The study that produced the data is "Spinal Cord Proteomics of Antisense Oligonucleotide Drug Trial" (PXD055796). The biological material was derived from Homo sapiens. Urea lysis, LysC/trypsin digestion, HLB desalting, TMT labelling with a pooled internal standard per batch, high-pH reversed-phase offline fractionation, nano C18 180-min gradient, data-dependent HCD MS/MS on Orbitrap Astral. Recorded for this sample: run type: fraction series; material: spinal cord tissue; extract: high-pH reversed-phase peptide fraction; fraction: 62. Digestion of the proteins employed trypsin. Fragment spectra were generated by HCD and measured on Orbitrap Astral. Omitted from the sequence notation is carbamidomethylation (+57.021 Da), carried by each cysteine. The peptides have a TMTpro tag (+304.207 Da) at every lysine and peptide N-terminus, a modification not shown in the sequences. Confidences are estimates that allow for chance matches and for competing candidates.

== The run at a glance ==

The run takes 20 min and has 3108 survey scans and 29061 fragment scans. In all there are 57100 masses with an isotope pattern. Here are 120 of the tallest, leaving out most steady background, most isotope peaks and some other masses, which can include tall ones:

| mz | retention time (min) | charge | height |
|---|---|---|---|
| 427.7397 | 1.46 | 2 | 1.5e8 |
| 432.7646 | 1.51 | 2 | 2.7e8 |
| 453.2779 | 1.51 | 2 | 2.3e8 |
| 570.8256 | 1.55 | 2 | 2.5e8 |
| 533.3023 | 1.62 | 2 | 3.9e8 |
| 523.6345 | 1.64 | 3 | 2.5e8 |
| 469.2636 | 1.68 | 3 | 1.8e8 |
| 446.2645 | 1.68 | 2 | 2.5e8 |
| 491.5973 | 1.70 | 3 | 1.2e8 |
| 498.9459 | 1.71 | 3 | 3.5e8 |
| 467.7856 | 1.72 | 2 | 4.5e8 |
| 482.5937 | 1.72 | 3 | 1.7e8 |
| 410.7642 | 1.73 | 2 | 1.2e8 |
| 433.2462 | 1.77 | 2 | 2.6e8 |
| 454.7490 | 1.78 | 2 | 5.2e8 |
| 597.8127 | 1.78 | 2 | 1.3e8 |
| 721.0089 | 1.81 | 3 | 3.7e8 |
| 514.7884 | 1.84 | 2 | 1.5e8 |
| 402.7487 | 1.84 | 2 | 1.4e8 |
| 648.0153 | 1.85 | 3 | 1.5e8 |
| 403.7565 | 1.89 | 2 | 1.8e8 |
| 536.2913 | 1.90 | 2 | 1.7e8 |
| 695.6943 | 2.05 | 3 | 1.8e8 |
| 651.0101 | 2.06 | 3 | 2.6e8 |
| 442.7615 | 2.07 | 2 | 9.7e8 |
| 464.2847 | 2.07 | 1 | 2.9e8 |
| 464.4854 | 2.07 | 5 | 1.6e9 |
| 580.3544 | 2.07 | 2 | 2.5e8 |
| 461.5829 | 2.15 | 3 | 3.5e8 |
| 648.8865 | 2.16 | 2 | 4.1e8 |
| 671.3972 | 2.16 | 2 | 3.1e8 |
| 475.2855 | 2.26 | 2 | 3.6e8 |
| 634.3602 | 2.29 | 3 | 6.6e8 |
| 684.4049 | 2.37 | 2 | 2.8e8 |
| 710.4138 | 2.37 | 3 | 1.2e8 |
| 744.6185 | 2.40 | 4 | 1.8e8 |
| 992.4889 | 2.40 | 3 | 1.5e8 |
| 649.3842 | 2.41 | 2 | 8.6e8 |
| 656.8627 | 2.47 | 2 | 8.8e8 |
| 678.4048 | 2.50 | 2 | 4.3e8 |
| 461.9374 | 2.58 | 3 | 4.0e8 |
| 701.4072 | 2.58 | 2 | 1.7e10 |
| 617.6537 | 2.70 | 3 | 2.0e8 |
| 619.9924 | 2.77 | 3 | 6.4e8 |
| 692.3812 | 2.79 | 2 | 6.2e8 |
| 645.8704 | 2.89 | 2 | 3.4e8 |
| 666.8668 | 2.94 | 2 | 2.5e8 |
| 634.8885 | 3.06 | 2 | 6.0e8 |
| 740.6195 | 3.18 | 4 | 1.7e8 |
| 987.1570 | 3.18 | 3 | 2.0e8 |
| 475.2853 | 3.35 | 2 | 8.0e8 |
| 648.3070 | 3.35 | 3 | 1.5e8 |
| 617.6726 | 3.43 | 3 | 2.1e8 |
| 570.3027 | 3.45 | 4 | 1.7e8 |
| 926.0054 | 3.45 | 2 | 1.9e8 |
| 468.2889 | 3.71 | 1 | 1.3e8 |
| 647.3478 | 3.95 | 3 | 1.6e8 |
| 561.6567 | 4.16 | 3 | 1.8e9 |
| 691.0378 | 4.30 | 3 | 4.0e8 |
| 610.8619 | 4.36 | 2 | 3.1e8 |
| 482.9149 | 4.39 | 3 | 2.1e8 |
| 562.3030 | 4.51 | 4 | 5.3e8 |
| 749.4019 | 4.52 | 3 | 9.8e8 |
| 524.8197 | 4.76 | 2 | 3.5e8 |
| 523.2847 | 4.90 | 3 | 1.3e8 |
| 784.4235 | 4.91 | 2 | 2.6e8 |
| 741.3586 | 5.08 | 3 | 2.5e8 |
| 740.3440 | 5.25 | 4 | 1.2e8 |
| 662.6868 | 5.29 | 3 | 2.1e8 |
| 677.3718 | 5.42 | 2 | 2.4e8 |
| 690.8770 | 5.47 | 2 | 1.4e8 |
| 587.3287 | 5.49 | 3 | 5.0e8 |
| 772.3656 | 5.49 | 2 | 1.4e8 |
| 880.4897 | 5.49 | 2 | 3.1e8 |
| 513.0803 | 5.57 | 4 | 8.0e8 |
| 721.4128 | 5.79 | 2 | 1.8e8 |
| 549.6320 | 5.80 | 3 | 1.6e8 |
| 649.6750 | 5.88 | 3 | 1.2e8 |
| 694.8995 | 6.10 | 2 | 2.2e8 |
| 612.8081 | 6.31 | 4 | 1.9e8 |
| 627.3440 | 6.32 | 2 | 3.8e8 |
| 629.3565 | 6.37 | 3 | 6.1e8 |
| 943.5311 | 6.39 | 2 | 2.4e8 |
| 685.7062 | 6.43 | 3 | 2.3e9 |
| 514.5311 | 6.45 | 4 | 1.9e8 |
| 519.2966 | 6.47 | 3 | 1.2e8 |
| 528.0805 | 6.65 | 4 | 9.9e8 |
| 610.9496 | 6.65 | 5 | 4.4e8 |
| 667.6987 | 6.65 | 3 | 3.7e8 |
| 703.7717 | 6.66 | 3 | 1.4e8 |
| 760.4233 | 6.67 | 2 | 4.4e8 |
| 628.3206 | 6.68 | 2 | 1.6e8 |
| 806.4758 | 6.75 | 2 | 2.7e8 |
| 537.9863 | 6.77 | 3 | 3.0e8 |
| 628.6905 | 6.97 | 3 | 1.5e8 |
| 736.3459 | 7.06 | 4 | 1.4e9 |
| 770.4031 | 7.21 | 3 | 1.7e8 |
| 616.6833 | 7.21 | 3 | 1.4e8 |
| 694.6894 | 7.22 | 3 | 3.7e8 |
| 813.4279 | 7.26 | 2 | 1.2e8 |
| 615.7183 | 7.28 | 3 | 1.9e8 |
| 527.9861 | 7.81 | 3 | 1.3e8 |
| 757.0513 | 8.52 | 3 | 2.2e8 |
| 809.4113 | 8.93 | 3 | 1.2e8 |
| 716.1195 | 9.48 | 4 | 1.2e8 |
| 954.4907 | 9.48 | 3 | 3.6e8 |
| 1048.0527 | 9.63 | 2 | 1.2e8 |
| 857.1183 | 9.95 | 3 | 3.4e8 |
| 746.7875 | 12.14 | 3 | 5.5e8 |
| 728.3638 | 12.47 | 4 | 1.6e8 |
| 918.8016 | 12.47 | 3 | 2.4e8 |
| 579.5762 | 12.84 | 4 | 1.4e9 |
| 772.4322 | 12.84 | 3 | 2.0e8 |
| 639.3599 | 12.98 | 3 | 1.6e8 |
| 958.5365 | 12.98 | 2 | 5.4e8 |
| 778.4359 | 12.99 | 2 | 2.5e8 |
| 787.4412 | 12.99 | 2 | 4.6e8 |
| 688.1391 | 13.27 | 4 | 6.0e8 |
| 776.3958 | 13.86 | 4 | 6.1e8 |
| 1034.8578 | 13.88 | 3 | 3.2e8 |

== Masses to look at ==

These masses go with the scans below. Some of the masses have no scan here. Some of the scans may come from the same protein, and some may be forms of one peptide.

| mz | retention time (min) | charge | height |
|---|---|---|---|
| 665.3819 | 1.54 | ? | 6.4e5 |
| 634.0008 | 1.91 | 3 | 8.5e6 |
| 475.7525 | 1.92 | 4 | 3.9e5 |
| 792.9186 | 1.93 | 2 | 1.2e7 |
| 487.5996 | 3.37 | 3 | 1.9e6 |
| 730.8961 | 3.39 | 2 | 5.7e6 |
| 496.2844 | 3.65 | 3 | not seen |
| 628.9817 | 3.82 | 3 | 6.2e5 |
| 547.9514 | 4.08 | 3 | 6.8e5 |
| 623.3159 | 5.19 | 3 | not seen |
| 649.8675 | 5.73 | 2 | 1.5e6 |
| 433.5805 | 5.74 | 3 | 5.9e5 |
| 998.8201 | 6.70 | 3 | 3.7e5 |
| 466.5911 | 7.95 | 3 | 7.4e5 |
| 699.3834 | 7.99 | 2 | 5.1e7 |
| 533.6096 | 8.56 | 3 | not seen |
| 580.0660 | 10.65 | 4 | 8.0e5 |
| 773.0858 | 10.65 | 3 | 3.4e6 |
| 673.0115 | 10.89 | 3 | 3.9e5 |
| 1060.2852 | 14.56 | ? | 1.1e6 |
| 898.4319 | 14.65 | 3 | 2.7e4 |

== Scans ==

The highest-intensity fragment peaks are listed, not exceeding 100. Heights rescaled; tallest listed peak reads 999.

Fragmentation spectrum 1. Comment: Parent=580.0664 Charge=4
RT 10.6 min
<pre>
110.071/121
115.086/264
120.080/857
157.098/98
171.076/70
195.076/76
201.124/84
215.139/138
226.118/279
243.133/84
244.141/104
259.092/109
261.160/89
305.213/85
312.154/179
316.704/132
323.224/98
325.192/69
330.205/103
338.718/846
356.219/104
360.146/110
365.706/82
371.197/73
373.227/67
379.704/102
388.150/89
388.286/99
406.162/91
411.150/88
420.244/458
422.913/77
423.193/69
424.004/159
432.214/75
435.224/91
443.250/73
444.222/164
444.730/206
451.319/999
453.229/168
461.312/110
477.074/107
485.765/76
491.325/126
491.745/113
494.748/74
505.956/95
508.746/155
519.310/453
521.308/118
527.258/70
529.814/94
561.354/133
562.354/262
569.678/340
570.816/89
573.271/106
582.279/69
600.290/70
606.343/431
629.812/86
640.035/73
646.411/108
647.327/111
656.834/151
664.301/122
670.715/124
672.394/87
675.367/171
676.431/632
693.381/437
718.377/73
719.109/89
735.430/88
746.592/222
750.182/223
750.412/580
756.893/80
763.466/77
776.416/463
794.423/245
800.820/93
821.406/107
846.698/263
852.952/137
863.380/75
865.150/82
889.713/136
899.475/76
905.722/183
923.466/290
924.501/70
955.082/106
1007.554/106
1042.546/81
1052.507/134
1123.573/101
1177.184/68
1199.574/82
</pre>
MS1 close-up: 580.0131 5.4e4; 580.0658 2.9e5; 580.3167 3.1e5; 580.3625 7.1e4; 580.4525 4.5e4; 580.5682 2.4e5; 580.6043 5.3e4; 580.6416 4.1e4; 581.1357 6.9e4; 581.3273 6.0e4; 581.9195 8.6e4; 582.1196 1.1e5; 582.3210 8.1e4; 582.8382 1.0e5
Annotated peaks: y1 451.319 | y3 676.431 | y3(2+) 338.718 | y4 763.466 | b1 420.244 | b2 519.310 | b3 606.343 | b4 693.381 | b5 794.423 | b6 923.466 | b7 1052.507 | b8 1199.574 | y2-17 562.354 | y3-17(2+) 330.205 | y4-18(2+) 373.227 | b4-18 675.367 | b5-18 776.416 | internal LS 201.124 | internal LE-28 215.139 | internal PQ 226.118 | internal LE 243.133 | internal EE 259.092 | internal FL 261.160 | internal LEL 356.219 | internal EEF-18 388.150 | internal EEF 406.162 | internal LELS 443.250 | immonium F 120.080 | intact tag 305.213
Match: DVSSTEEFLELSPQK
ID confidence: near certain
Protein: Gigaxonin (GAN, Q9H2C0)

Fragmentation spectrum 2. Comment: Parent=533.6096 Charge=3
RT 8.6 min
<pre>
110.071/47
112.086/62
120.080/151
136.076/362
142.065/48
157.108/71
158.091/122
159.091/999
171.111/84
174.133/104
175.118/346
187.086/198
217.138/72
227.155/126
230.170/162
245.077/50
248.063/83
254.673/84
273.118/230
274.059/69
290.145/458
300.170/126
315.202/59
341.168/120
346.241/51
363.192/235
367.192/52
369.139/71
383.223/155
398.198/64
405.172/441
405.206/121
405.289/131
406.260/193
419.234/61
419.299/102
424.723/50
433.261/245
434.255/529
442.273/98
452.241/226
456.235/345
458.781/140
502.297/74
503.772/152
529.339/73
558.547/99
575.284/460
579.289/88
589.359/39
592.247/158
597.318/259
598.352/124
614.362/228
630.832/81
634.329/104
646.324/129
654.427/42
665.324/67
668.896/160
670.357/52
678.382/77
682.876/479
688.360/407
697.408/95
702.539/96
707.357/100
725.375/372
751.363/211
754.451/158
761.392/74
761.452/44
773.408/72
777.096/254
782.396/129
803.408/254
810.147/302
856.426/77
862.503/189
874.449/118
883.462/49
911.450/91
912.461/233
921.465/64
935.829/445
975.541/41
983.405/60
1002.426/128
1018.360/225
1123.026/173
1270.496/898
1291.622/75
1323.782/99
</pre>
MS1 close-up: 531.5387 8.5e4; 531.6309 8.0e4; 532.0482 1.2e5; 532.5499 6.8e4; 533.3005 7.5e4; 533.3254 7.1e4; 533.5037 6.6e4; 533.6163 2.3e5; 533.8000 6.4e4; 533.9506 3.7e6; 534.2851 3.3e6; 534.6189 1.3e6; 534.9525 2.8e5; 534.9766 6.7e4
Annotated peaks: y1 175.118 | y2 290.145 | y3 405.172 | y6 688.360 | b1 434.255 | b2 597.318 | b3 725.375 | b4 911.450 | y1-18 157.108 | y1-17 158.091 | y2-17 273.118 | y6-18 670.357 | y7-18 856.426 | a1 406.260 | a4 883.462 | immonium R-17 112.086 | immonium Y 136.076 | immonium W 159.091
Match: EYQWIGLN[+0.9840]DR
ID confidence: near certain
Protein: Brevican core protein (BCAN, Q96GW7)

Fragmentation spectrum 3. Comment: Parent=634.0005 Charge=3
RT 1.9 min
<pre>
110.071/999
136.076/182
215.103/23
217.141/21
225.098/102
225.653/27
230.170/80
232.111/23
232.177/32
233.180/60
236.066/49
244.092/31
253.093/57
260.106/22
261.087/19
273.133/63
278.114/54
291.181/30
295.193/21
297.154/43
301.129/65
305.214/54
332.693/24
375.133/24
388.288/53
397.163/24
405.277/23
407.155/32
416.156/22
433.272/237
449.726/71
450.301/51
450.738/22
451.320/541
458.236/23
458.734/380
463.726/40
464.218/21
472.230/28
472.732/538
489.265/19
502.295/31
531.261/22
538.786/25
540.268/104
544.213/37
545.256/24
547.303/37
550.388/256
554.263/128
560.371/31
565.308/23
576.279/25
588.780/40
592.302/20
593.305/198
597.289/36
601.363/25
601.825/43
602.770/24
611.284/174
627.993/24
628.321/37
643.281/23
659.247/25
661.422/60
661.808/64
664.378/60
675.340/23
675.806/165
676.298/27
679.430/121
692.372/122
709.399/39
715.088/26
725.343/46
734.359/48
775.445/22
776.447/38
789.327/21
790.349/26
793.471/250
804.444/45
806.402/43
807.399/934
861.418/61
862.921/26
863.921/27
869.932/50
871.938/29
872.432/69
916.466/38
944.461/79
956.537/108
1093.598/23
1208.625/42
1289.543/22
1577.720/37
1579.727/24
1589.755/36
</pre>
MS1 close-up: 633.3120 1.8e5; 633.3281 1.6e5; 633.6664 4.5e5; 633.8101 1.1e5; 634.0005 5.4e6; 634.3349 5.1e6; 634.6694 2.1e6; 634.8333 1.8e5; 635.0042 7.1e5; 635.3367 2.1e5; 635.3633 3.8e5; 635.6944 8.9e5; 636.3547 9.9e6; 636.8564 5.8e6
Annotated peaks: y1 451.320 | y2 550.388 | y3 679.430 | y4 793.471 | y5 956.537 | y6 1093.598 | y6(2+) 547.303 | y7 1208.625 | y9(2+) 734.359 | b1 433.272 | b2 593.305 | b3 692.372 | b4 807.399 | b5 944.461 | b5(2+) 472.732 | b6(2+) 554.263 | b7(2+) 611.284 | b8(2+) 675.806 | b9(2+) 725.343 | y3-18 661.422 | y4-17 776.447 | y6-17(2+) 538.786 | b2-17 576.279 | b3-17 675.340 | b5-18(2+) 463.726 | b5-17(2+) 464.218 | b6-18(2+) 545.256 | b7-17(2+) 602.770 | a1 405.277 | a2 565.308 | a3 664.378 | a5 916.466 | precursor-18(3+) 627.993 | precursor-17(3+) 628.321 | internal VD 215.103 | internal DH-28 225.098 | internal CV-28 232.111 | internal NE 244.092 | internal DH 253.093 | internal CV 260.106 | internal HY-28 273.133 | internal YN 278.114 | internal HY 301.129 | internal CVD 375.133 | internal YNE 407.155 | internal DHY 416.156 | internal HYNE 544.213 | immonium H 110.071 | immonium Y 136.076 | intact tag 305.214
Match: QCVDHYNEVK
ID confidence: near certain
Protein: NADH dehydrogenase [ubiquinone] 1 alpha subcomplex subunit 10, mitochondrial (NDUFA10, O95299)

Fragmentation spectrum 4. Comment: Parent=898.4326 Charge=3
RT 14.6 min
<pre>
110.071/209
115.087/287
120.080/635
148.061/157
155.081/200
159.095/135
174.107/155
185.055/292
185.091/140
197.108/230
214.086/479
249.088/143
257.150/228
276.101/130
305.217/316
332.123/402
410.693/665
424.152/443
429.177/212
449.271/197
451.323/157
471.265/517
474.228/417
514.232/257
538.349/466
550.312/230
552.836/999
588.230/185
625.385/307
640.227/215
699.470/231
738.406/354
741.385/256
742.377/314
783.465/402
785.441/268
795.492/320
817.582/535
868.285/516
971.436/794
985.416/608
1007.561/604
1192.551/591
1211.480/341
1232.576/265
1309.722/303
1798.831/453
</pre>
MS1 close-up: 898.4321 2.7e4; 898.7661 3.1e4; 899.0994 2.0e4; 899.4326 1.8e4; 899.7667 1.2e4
Annotated peaks: y1 451.323 | y2 538.349 | y3 625.385 | y5 795.492 | b2 449.271 | b4 741.385 | b6 971.436 | a3 550.312 | immonium F 120.080 | intact tag 305.217
Match: GSEYDDFLDEFM[+15.9949]EAVSSK
ID confidence: very likely
Protein: NADP-dependent malic enzyme (ME1, P48163)

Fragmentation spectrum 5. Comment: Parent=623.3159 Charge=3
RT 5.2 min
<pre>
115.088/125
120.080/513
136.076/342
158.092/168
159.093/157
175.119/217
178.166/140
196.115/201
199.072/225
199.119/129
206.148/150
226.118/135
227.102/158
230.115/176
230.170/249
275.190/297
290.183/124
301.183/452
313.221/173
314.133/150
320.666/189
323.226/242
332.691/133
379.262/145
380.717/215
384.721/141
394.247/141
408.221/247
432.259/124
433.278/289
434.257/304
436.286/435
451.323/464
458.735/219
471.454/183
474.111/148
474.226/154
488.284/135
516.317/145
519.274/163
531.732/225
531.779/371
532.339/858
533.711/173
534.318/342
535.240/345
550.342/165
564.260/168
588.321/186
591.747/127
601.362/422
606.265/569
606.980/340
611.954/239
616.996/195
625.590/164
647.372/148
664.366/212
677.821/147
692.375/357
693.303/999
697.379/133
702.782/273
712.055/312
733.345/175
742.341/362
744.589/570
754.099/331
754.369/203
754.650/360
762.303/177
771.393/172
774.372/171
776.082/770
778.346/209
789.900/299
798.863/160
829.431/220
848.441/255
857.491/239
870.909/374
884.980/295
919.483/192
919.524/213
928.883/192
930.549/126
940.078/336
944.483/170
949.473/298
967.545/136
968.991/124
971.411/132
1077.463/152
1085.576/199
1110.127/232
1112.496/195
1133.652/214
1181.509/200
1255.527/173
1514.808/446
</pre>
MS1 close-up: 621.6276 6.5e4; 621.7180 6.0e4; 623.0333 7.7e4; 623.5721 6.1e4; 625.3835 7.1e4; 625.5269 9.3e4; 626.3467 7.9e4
Annotated peaks: y1 175.119 | y5 606.265 | y6 693.303 | y8 919.483 | b1 433.278 | b2 532.339 | b3 692.375 | b5 949.473 | y1-17 158.092 | a3 664.366
Match: QVCEQLISGQMN[+0.9840]R
ID confidence: likely
Not ruled out: QVCEQLISGQ[+0.9840]MNR - long shot
Positional isomers that this scan does not fully resolve.
Protein: Collagen alpha-1(XII) chain (COL12A1, Q99715)

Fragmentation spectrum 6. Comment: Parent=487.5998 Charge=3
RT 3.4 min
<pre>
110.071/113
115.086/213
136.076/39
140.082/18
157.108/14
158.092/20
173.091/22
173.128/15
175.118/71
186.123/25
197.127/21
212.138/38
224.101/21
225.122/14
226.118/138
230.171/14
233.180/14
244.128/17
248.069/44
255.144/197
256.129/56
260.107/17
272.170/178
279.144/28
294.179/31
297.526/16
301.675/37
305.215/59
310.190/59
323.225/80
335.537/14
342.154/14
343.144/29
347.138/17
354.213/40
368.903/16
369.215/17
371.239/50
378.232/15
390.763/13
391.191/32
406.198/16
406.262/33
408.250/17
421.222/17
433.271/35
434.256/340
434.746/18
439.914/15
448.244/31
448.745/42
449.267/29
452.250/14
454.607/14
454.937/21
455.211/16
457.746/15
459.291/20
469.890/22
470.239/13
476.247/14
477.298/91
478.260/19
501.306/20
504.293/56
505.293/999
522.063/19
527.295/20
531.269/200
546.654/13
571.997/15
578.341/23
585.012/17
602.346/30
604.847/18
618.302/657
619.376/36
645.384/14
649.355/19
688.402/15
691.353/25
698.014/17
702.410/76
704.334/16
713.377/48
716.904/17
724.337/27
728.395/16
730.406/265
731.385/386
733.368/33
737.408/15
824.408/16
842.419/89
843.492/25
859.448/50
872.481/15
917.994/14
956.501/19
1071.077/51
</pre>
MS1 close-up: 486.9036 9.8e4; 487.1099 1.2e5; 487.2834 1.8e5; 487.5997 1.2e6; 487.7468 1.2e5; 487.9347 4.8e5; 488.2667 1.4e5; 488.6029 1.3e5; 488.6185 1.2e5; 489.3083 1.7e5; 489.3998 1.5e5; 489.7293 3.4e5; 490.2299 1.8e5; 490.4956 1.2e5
Annotated peaks: y1 175.118 | y2 272.170 | y3 371.239 | y3(2+) 186.123 | y4 531.269 | y5 618.302 | y6 731.385 | y7 859.448 | y8 956.501 | b1 434.256 | b2 505.293 | b3 602.346 | b4 730.406 | b5 843.492 | y1-18 157.108 | y1-17 158.092 | y2-17 255.144 | y3-17 354.213 | y7-17 842.419 | y7-18(2+) 421.222 | y8-17(2+) 470.239 | b4-17 713.377 | a1 406.262 | a2 477.298 | a4 702.410 | internal VP 197.127 | internal PQ 226.118 | internal SC 248.069 | internal CV 260.107 | internal SCV 347.138 | intact tag 305.215
Match: EAPQISCVPR
ID confidence: near certain
Protein: Brevican core protein (BCAN, Q96GW7)

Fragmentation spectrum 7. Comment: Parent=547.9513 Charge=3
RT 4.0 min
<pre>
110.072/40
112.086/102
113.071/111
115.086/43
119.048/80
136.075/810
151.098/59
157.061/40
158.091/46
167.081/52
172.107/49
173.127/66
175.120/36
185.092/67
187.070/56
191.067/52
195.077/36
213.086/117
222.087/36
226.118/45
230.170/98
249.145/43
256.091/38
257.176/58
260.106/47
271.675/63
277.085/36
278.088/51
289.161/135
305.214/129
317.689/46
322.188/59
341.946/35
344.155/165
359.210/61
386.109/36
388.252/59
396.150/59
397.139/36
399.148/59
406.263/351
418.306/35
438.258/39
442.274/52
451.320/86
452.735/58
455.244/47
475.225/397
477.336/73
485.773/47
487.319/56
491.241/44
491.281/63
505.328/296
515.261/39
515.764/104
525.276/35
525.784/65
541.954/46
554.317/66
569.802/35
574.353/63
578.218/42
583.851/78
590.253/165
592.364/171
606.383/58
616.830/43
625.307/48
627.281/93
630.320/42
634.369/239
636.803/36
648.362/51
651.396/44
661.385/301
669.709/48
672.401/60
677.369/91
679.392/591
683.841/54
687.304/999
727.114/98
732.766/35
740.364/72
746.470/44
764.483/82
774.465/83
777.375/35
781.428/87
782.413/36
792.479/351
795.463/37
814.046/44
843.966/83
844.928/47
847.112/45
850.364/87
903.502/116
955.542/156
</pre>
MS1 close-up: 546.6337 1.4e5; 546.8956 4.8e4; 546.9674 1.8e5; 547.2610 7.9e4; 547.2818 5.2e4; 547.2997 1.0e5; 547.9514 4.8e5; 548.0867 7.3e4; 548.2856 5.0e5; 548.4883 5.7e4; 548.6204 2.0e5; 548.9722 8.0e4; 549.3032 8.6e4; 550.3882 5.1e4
Annotated peaks: y1 175.120 | y3 289.161 | y5 475.225 | y6 590.253 | y7 687.304 | y7(2+) 344.155 | y8 850.364 | b1 406.263 | b2 505.328 | b3 592.364 | b4 679.392 | b5 792.479 | b6 955.542 | y1-17 158.091 | b2-18 487.319 | b3-18 574.353 | b4-18 661.385 | b5-18 774.465 | a2 477.336 | a4 651.396 | a5 764.483 | precursor-18(3+) 541.954 | internal PD-28 185.092 | internal GE 187.070 | internal PD 213.086 | internal PDGE 399.148 | immonium R-17 112.086 | immonium Y 136.075 | intact tag 305.214
Match: TVSSLYPDGEGGR
ID confidence: near certain
Protein: Collagen alpha-1(XII) chain (COL12A1, Q99715)

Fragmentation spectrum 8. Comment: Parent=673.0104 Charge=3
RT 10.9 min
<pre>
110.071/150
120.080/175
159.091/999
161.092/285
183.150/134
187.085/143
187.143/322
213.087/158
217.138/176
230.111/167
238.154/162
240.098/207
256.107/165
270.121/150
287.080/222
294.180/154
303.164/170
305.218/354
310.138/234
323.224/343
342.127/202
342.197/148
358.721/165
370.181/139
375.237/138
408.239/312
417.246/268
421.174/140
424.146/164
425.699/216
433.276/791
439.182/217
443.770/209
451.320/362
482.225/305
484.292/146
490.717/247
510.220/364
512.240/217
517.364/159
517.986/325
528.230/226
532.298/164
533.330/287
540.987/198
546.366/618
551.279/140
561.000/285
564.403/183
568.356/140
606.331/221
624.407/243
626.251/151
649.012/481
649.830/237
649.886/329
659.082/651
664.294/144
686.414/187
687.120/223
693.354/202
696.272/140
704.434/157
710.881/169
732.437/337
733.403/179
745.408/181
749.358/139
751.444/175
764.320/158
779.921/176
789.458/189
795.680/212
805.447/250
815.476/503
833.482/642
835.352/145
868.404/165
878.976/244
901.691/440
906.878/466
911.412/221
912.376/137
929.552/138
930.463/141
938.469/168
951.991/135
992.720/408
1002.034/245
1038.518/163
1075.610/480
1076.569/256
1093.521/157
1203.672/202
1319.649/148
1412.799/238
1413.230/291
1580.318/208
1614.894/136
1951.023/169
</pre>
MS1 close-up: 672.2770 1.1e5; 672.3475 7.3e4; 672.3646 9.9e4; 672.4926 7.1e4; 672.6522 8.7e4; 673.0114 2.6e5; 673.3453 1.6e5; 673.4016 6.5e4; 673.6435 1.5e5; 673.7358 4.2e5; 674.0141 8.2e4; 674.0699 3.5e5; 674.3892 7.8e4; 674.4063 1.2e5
Annotated peaks: y2 161.092 | b1 433.276 | b2 546.366 | b3 732.437 | b4 833.482 | b6 1075.610 | b7 1203.672 | y3-18 230.111 | b4-18 815.476 | b5-17 929.552 | a3 704.434 | internal PPD 310.138 | internal PDE 342.127 | internal PPDE 439.182 | internal PPDEA 510.220 | immonium W 159.091
Match: QIWTLEQPPDEAGSAA
ID confidence: likely
Protein: Fascin (FSCN1, Q16658), if the peptide is right

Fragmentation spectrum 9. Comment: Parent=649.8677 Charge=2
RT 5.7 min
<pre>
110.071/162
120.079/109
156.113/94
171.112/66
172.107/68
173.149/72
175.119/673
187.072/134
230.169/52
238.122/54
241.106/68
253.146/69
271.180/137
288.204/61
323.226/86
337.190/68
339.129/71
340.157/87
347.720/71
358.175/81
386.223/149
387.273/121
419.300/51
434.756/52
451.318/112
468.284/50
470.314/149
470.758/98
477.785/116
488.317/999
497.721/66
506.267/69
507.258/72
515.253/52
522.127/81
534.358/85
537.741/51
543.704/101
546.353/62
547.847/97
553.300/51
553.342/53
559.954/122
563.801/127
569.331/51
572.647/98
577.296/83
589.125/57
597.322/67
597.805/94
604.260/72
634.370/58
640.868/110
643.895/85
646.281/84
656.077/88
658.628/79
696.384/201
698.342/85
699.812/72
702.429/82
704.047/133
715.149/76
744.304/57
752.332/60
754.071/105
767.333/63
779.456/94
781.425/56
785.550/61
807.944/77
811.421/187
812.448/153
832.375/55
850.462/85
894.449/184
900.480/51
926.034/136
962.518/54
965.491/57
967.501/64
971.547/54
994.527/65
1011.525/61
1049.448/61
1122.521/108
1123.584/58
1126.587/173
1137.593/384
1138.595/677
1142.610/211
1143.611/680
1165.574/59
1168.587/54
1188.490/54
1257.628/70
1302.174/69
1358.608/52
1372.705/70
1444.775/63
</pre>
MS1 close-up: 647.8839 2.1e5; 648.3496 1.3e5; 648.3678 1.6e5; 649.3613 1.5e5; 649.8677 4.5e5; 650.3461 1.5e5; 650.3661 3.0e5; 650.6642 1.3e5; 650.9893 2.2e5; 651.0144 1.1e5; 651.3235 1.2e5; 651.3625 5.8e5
Annotated peaks: y1 175.119 | y2 288.204 | y3 387.273 | y4 488.317 | b1 468.284 | b2 597.322 | b3 696.384 | b4 811.421 | b6 1011.525 | y2-17 271.180 | y4-18 470.314 | b5-18 894.449 | a2 569.331 | precursor-18(2+) 640.868
Match: YEVDTVLR
ID confidence: near certain
Protein: Brevican core protein (BCAN, Q96GW7)

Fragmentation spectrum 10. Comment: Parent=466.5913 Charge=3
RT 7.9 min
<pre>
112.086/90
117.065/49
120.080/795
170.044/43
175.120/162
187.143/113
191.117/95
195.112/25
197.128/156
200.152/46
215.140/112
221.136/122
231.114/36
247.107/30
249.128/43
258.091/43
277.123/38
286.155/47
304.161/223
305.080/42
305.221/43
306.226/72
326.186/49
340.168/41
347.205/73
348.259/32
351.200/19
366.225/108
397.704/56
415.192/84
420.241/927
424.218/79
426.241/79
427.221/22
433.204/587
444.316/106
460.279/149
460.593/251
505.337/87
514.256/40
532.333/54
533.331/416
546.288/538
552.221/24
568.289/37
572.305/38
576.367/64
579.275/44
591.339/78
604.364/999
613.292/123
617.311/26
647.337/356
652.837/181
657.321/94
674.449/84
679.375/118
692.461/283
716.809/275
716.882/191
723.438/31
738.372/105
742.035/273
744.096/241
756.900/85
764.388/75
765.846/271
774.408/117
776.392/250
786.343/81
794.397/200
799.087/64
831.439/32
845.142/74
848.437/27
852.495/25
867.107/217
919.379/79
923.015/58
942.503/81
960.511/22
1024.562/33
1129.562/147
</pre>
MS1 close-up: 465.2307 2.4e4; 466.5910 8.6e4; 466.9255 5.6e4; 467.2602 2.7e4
Annotated peaks: y1 175.120 | y2 304.161 | y3 433.204 | y4 546.288 | y5 647.337 | y6 794.397 | y6(2+) 397.704 | b1 420.241 | b2 533.331 | b3 604.364 | y2-18 286.155 | y3-18 415.192 | y6-18 776.392 | y7-18(2+) 424.218 | y8-18 960.511 | a2 505.337 | a3 576.367 | precursor-18(3+) 460.593 | internal TL-28 187.143 | internal TL-18 197.128 | internal TL 215.140 | immonium R-17 112.086 | immonium F 120.080
Match: DLAFTLEER
ID confidence: near certain
Protein: NADP-dependent malic enzyme (ME1, P48163)

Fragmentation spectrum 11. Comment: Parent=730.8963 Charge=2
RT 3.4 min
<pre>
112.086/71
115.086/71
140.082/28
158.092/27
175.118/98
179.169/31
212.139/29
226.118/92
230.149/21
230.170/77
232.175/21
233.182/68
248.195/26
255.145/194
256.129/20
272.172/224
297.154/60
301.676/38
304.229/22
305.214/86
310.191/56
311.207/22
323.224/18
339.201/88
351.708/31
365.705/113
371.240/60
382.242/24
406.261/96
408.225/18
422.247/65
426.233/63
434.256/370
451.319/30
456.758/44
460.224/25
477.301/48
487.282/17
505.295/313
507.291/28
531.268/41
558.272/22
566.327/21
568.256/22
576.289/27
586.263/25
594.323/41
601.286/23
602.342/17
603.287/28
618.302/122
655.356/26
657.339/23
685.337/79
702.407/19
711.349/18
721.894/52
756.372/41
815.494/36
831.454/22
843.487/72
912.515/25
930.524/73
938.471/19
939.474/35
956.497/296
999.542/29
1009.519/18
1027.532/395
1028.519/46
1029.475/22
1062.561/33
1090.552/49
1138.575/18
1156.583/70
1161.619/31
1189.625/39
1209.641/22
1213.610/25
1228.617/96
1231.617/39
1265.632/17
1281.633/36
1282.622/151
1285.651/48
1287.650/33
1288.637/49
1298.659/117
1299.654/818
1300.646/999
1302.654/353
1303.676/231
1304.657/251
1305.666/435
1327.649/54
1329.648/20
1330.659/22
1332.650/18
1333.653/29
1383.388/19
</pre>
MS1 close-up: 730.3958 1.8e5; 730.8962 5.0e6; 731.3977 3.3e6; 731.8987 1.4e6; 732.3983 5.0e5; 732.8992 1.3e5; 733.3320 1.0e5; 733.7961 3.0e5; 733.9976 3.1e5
Same neutral mass as scan 6, in a different charge state and at about the same time. The peaks in common include that scan's b3, b5, y1, y2, y3, y4, y5 and y8.
Annotated peaks: y1 175.118 | y2 272.172 | y3 371.240 | y4 531.268 | y5 618.302 | y8 956.497 | y9 1027.532 | b1 434.256 | b2 505.295 | b3 602.342 | b5 843.487 | b6 930.524 | b7 1090.552 | b8 1189.625 | y1-17 158.092 | y2-17 255.145 | y8-17 939.474 | y9-18 1009.519 | b2-18 487.282 | b6-18 912.515 | a1 406.261 | a2 477.301 | a5 815.494 | a7 1062.561 | a8 1161.619 | precursor-18(2+) 721.894 | internal APQ 297.154 | internal PQI 339.201 | internal PQIS 426.233 | internal ISCV 460.224 | internal PQISC 586.263 | internal PQISCV 685.337 | immonium R-17 112.086 | intact tag 305.214
Match: EAPQISCVPR
ID confidence: near certain
Protein: Brevican core protein (BCAN, Q96GW7)

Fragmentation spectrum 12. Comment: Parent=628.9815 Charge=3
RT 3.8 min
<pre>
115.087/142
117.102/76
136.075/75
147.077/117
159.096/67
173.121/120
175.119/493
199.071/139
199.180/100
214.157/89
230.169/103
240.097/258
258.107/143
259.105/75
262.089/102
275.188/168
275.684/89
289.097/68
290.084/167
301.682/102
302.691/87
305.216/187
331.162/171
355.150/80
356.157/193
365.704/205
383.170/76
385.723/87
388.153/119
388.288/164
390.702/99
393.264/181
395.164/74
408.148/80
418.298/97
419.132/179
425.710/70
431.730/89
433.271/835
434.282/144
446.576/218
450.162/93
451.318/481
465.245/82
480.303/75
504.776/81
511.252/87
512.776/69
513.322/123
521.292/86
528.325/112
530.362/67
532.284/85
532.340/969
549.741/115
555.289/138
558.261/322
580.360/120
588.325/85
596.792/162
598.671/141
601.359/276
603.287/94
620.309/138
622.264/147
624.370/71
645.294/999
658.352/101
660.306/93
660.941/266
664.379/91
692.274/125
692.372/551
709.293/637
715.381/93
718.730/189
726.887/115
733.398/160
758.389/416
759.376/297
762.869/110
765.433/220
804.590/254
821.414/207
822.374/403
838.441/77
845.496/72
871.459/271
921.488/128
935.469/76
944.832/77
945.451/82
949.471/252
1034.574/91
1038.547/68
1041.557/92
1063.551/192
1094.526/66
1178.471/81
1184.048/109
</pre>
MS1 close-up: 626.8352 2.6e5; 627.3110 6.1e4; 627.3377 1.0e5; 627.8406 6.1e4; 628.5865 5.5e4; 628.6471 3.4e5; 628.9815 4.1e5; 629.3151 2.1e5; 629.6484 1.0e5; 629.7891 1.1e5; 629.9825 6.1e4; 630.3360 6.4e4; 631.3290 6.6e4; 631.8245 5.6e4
Annotated peaks: y1 175.119 | y5 622.264 | y6 709.293 | y6(2+) 355.150 | y7 822.374 | y8 935.469 | y10(2+) 596.792 | b1 433.271 | b2 532.340 | b3 692.372 | b4 821.414 | b5 949.471 | y5-64 558.261 | y6-64 645.294 | y6-17 692.274 | y8-64 871.459 | a3 664.379 | intact tag 305.216
Match: QVCEQLISGQM[+15.9949]N[+0.9840]R at M+1
ID confidence: very likely
Not ruled out: QVCEQLISGQ[+0.9840]M[+15.9949]NR at M+1 - long shot
Protein: Collagen alpha-1(XII) chain (COL12A1, Q99715)

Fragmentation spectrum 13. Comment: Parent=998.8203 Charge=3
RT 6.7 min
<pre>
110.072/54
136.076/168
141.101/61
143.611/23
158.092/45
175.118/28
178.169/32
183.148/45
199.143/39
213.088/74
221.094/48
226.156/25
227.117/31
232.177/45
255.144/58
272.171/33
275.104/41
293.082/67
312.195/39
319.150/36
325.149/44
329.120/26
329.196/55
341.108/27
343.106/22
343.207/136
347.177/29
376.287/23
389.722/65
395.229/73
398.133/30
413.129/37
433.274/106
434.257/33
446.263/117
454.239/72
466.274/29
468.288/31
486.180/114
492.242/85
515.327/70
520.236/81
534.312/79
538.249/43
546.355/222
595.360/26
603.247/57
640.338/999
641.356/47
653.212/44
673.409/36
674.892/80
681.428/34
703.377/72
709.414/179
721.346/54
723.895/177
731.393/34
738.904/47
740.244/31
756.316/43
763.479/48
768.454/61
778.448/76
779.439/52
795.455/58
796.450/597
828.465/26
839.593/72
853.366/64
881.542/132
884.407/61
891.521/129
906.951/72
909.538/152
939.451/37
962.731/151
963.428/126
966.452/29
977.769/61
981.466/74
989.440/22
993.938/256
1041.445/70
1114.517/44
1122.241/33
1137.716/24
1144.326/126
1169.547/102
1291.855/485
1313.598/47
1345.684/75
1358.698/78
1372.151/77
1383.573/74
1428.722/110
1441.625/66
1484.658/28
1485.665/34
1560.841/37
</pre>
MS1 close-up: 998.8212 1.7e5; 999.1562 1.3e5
Annotated peaks: y1 175.118 | y2 272.171 | y3 343.207 | y6 640.338 | y8 884.407 | y9 981.466 | y11 1169.547 | y13 1313.598 | y16 1484.658 | b2 433.274 | b3 546.355 | b4 709.414 | b5 796.450 | b6 909.538 | y1-17 158.092 | y2-17 255.144 | y4-18 454.239 | b5-18 778.448 | b6-18 891.521 | a5 768.454 | a6 881.542 | immonium Y 136.076 | y16 13C 1485.665
Match: GAIYSIPIM[+15.9949]EDGGGGSSTPEDPAEAPR
ID confidence: near certain
Protein: Brevican core protein (BCAN, Q96GW7)

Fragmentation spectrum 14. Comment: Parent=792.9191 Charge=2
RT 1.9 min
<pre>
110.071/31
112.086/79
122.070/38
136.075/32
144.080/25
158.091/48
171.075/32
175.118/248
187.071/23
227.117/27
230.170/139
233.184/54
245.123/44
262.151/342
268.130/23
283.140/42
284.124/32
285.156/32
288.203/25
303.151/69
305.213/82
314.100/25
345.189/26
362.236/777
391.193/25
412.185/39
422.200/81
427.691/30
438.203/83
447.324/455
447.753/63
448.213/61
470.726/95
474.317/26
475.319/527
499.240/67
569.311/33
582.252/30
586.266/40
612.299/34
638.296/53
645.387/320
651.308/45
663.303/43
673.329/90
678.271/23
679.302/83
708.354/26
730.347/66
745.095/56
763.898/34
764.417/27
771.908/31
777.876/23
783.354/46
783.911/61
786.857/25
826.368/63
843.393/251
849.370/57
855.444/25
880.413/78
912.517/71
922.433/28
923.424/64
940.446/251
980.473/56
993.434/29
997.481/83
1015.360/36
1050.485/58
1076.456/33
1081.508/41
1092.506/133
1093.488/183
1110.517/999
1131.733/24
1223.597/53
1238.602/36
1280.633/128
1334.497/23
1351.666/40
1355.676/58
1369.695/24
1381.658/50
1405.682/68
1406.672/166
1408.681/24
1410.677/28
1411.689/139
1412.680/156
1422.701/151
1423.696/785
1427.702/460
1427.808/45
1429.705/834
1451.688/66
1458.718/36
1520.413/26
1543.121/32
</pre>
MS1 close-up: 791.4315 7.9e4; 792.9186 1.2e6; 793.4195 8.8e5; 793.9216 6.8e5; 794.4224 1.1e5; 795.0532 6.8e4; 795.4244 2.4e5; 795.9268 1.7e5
Annotated peaks: y1 175.118 | y2 262.151 | y3 391.193 | y4 448.213 | y6 673.329 | y7 730.347 | y8 843.393 | y8(2+) 422.200 | y9 940.446 | y9(2+) 470.726 | y10(2+) 499.240 | y11 1110.517 | y12 1223.597 | y12(2+) 612.299 | b1 362.236 | b2 475.319 | b4 645.387 | b7 912.517 | y1-17 158.091 | y2-17 245.123 | y8-17 826.368 | y9-18 922.433 | y9-17 923.424 | y11-18 1092.506 | y11-17 1093.488 | a2 447.324 | precursor-18(2+) 783.911 | internal P[+15.9949]G 171.075 | internal GE 187.071 | internal P[+15.9949]GP 268.130 | internal GPQ 283.140 | internal PQGE 412.185 | internal P[+15.9949]GPQGE 582.252 | immonium R-17 112.086 | intact tag 305.213
Match: GLP[+15.9949]GPP[+15.9949]GPQGESR
ID confidence: very likely
Protein: Collagen alpha-1(XII) chain (COL12A1, Q99715)

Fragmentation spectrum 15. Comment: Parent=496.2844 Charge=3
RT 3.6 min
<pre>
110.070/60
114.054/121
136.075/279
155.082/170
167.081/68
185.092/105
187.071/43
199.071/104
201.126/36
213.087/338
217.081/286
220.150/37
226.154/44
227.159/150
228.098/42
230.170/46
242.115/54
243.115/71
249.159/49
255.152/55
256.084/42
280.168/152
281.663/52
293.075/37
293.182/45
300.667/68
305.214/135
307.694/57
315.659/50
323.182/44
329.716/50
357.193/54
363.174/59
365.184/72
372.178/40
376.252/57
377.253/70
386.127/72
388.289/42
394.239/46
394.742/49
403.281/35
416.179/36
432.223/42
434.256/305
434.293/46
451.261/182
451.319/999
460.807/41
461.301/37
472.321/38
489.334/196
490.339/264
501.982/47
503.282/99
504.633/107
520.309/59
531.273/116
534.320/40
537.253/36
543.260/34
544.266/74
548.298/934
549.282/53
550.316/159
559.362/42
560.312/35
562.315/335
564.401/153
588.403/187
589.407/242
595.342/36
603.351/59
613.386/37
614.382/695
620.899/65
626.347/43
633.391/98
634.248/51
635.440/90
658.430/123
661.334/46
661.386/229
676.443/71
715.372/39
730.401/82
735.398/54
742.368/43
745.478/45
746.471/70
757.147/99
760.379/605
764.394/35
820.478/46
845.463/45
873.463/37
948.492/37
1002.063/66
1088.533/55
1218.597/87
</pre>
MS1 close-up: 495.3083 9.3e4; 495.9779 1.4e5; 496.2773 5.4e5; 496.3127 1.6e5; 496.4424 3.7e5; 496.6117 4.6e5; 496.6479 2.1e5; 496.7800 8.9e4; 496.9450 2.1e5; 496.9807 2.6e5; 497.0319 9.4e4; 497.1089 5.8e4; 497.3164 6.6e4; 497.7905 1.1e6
Annotated peaks: y1 451.319 | y2 614.382 | y2(2+) 307.694 | b1 434.256 | b2 548.298 | b4 760.379 | b5 873.463 | y1-17 434.293 | b2-17 531.273 | b4-18 742.368 | a2 520.309 | a5 845.463 | immonium Y 136.075 | intact tag 305.214
Match: ENPDIYK
ID confidence: near certain
Protein: WW domain-binding protein 11 (WBP11, Q9Y2W2)

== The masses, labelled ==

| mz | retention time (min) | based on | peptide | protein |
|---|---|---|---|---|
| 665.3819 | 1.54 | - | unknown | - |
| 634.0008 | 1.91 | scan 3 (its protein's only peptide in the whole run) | QCVDHYNEVK | NDUFA10 (rests on one peptide) |
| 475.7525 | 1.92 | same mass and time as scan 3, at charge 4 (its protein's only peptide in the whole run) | QCVDHYNEVK | NDUFA10 (rests on one peptide) |
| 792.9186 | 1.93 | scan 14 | GLP[+15.9949]GPP[+15.9949]GPQGESR | COL12A1 |
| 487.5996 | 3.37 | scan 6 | EAPQISCVPR | BCAN |
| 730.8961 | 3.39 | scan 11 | EAPQISCVPR | BCAN |
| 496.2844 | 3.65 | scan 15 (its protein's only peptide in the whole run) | ENPDIYK | WBP11 (rests on one peptide) |
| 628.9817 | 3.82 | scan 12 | QVCEQLISGQM[+15.9949]N[+0.9840]R at M+1 | COL12A1 |
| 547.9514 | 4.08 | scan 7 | TVSSLYPDGEGGR | COL12A1 |
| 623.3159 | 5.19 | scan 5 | QVCEQLISGQMN[+0.9840]R (site uncertain) | COL12A1 |
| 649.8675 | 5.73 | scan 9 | YEVDTVLR | BCAN |
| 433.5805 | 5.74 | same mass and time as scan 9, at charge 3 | YEVDTVLR | BCAN |
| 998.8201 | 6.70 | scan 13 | GAIYSIPIM[+15.9949]EDGGGGSSTPEDPAEAPR | BCAN |
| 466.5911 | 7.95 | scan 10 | DLAFTLEER | ME1 |
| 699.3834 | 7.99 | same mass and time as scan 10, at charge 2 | DLAFTLEER | ME1 |
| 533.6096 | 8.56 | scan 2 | EYQWIGLN[+0.9840]DR | BCAN |
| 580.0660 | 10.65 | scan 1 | DVSSTEEFLELSPQK | GAN |
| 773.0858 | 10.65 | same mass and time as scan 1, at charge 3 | DVSSTEEFLELSPQK | GAN |
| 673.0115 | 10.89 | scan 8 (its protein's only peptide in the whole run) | QIWTLEQPPDEAGSAA (uncertain) | FSCN1, if the peptide is right (rests on one peptide) |
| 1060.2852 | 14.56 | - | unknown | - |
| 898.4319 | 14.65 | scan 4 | GSEYDDFLDEFM[+15.9949]EAVSSK | ME1 |

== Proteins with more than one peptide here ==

- Scans 2, 6, 9, 11 and 13: 4 peptides of Brevican core protein (BCAN, Q96GW7). These scans cover residues 403-429, 741-750, 834-841 and 865-874 of its 911 residues.
- Scans 4 and 10: 2 peptides of NADP-dependent malic enzyme (ME1, P48163). These scans cover residues 27-35 and 218-235 of its 572 residues.
- Scans 5, 7, 12 and 14: 3 peptides of Collagen alpha-1(XII) chain (COL12A1, Q99715). These scans cover residues 1822-1834, 2910-2922 and 2998-3010 of its 3063 residues.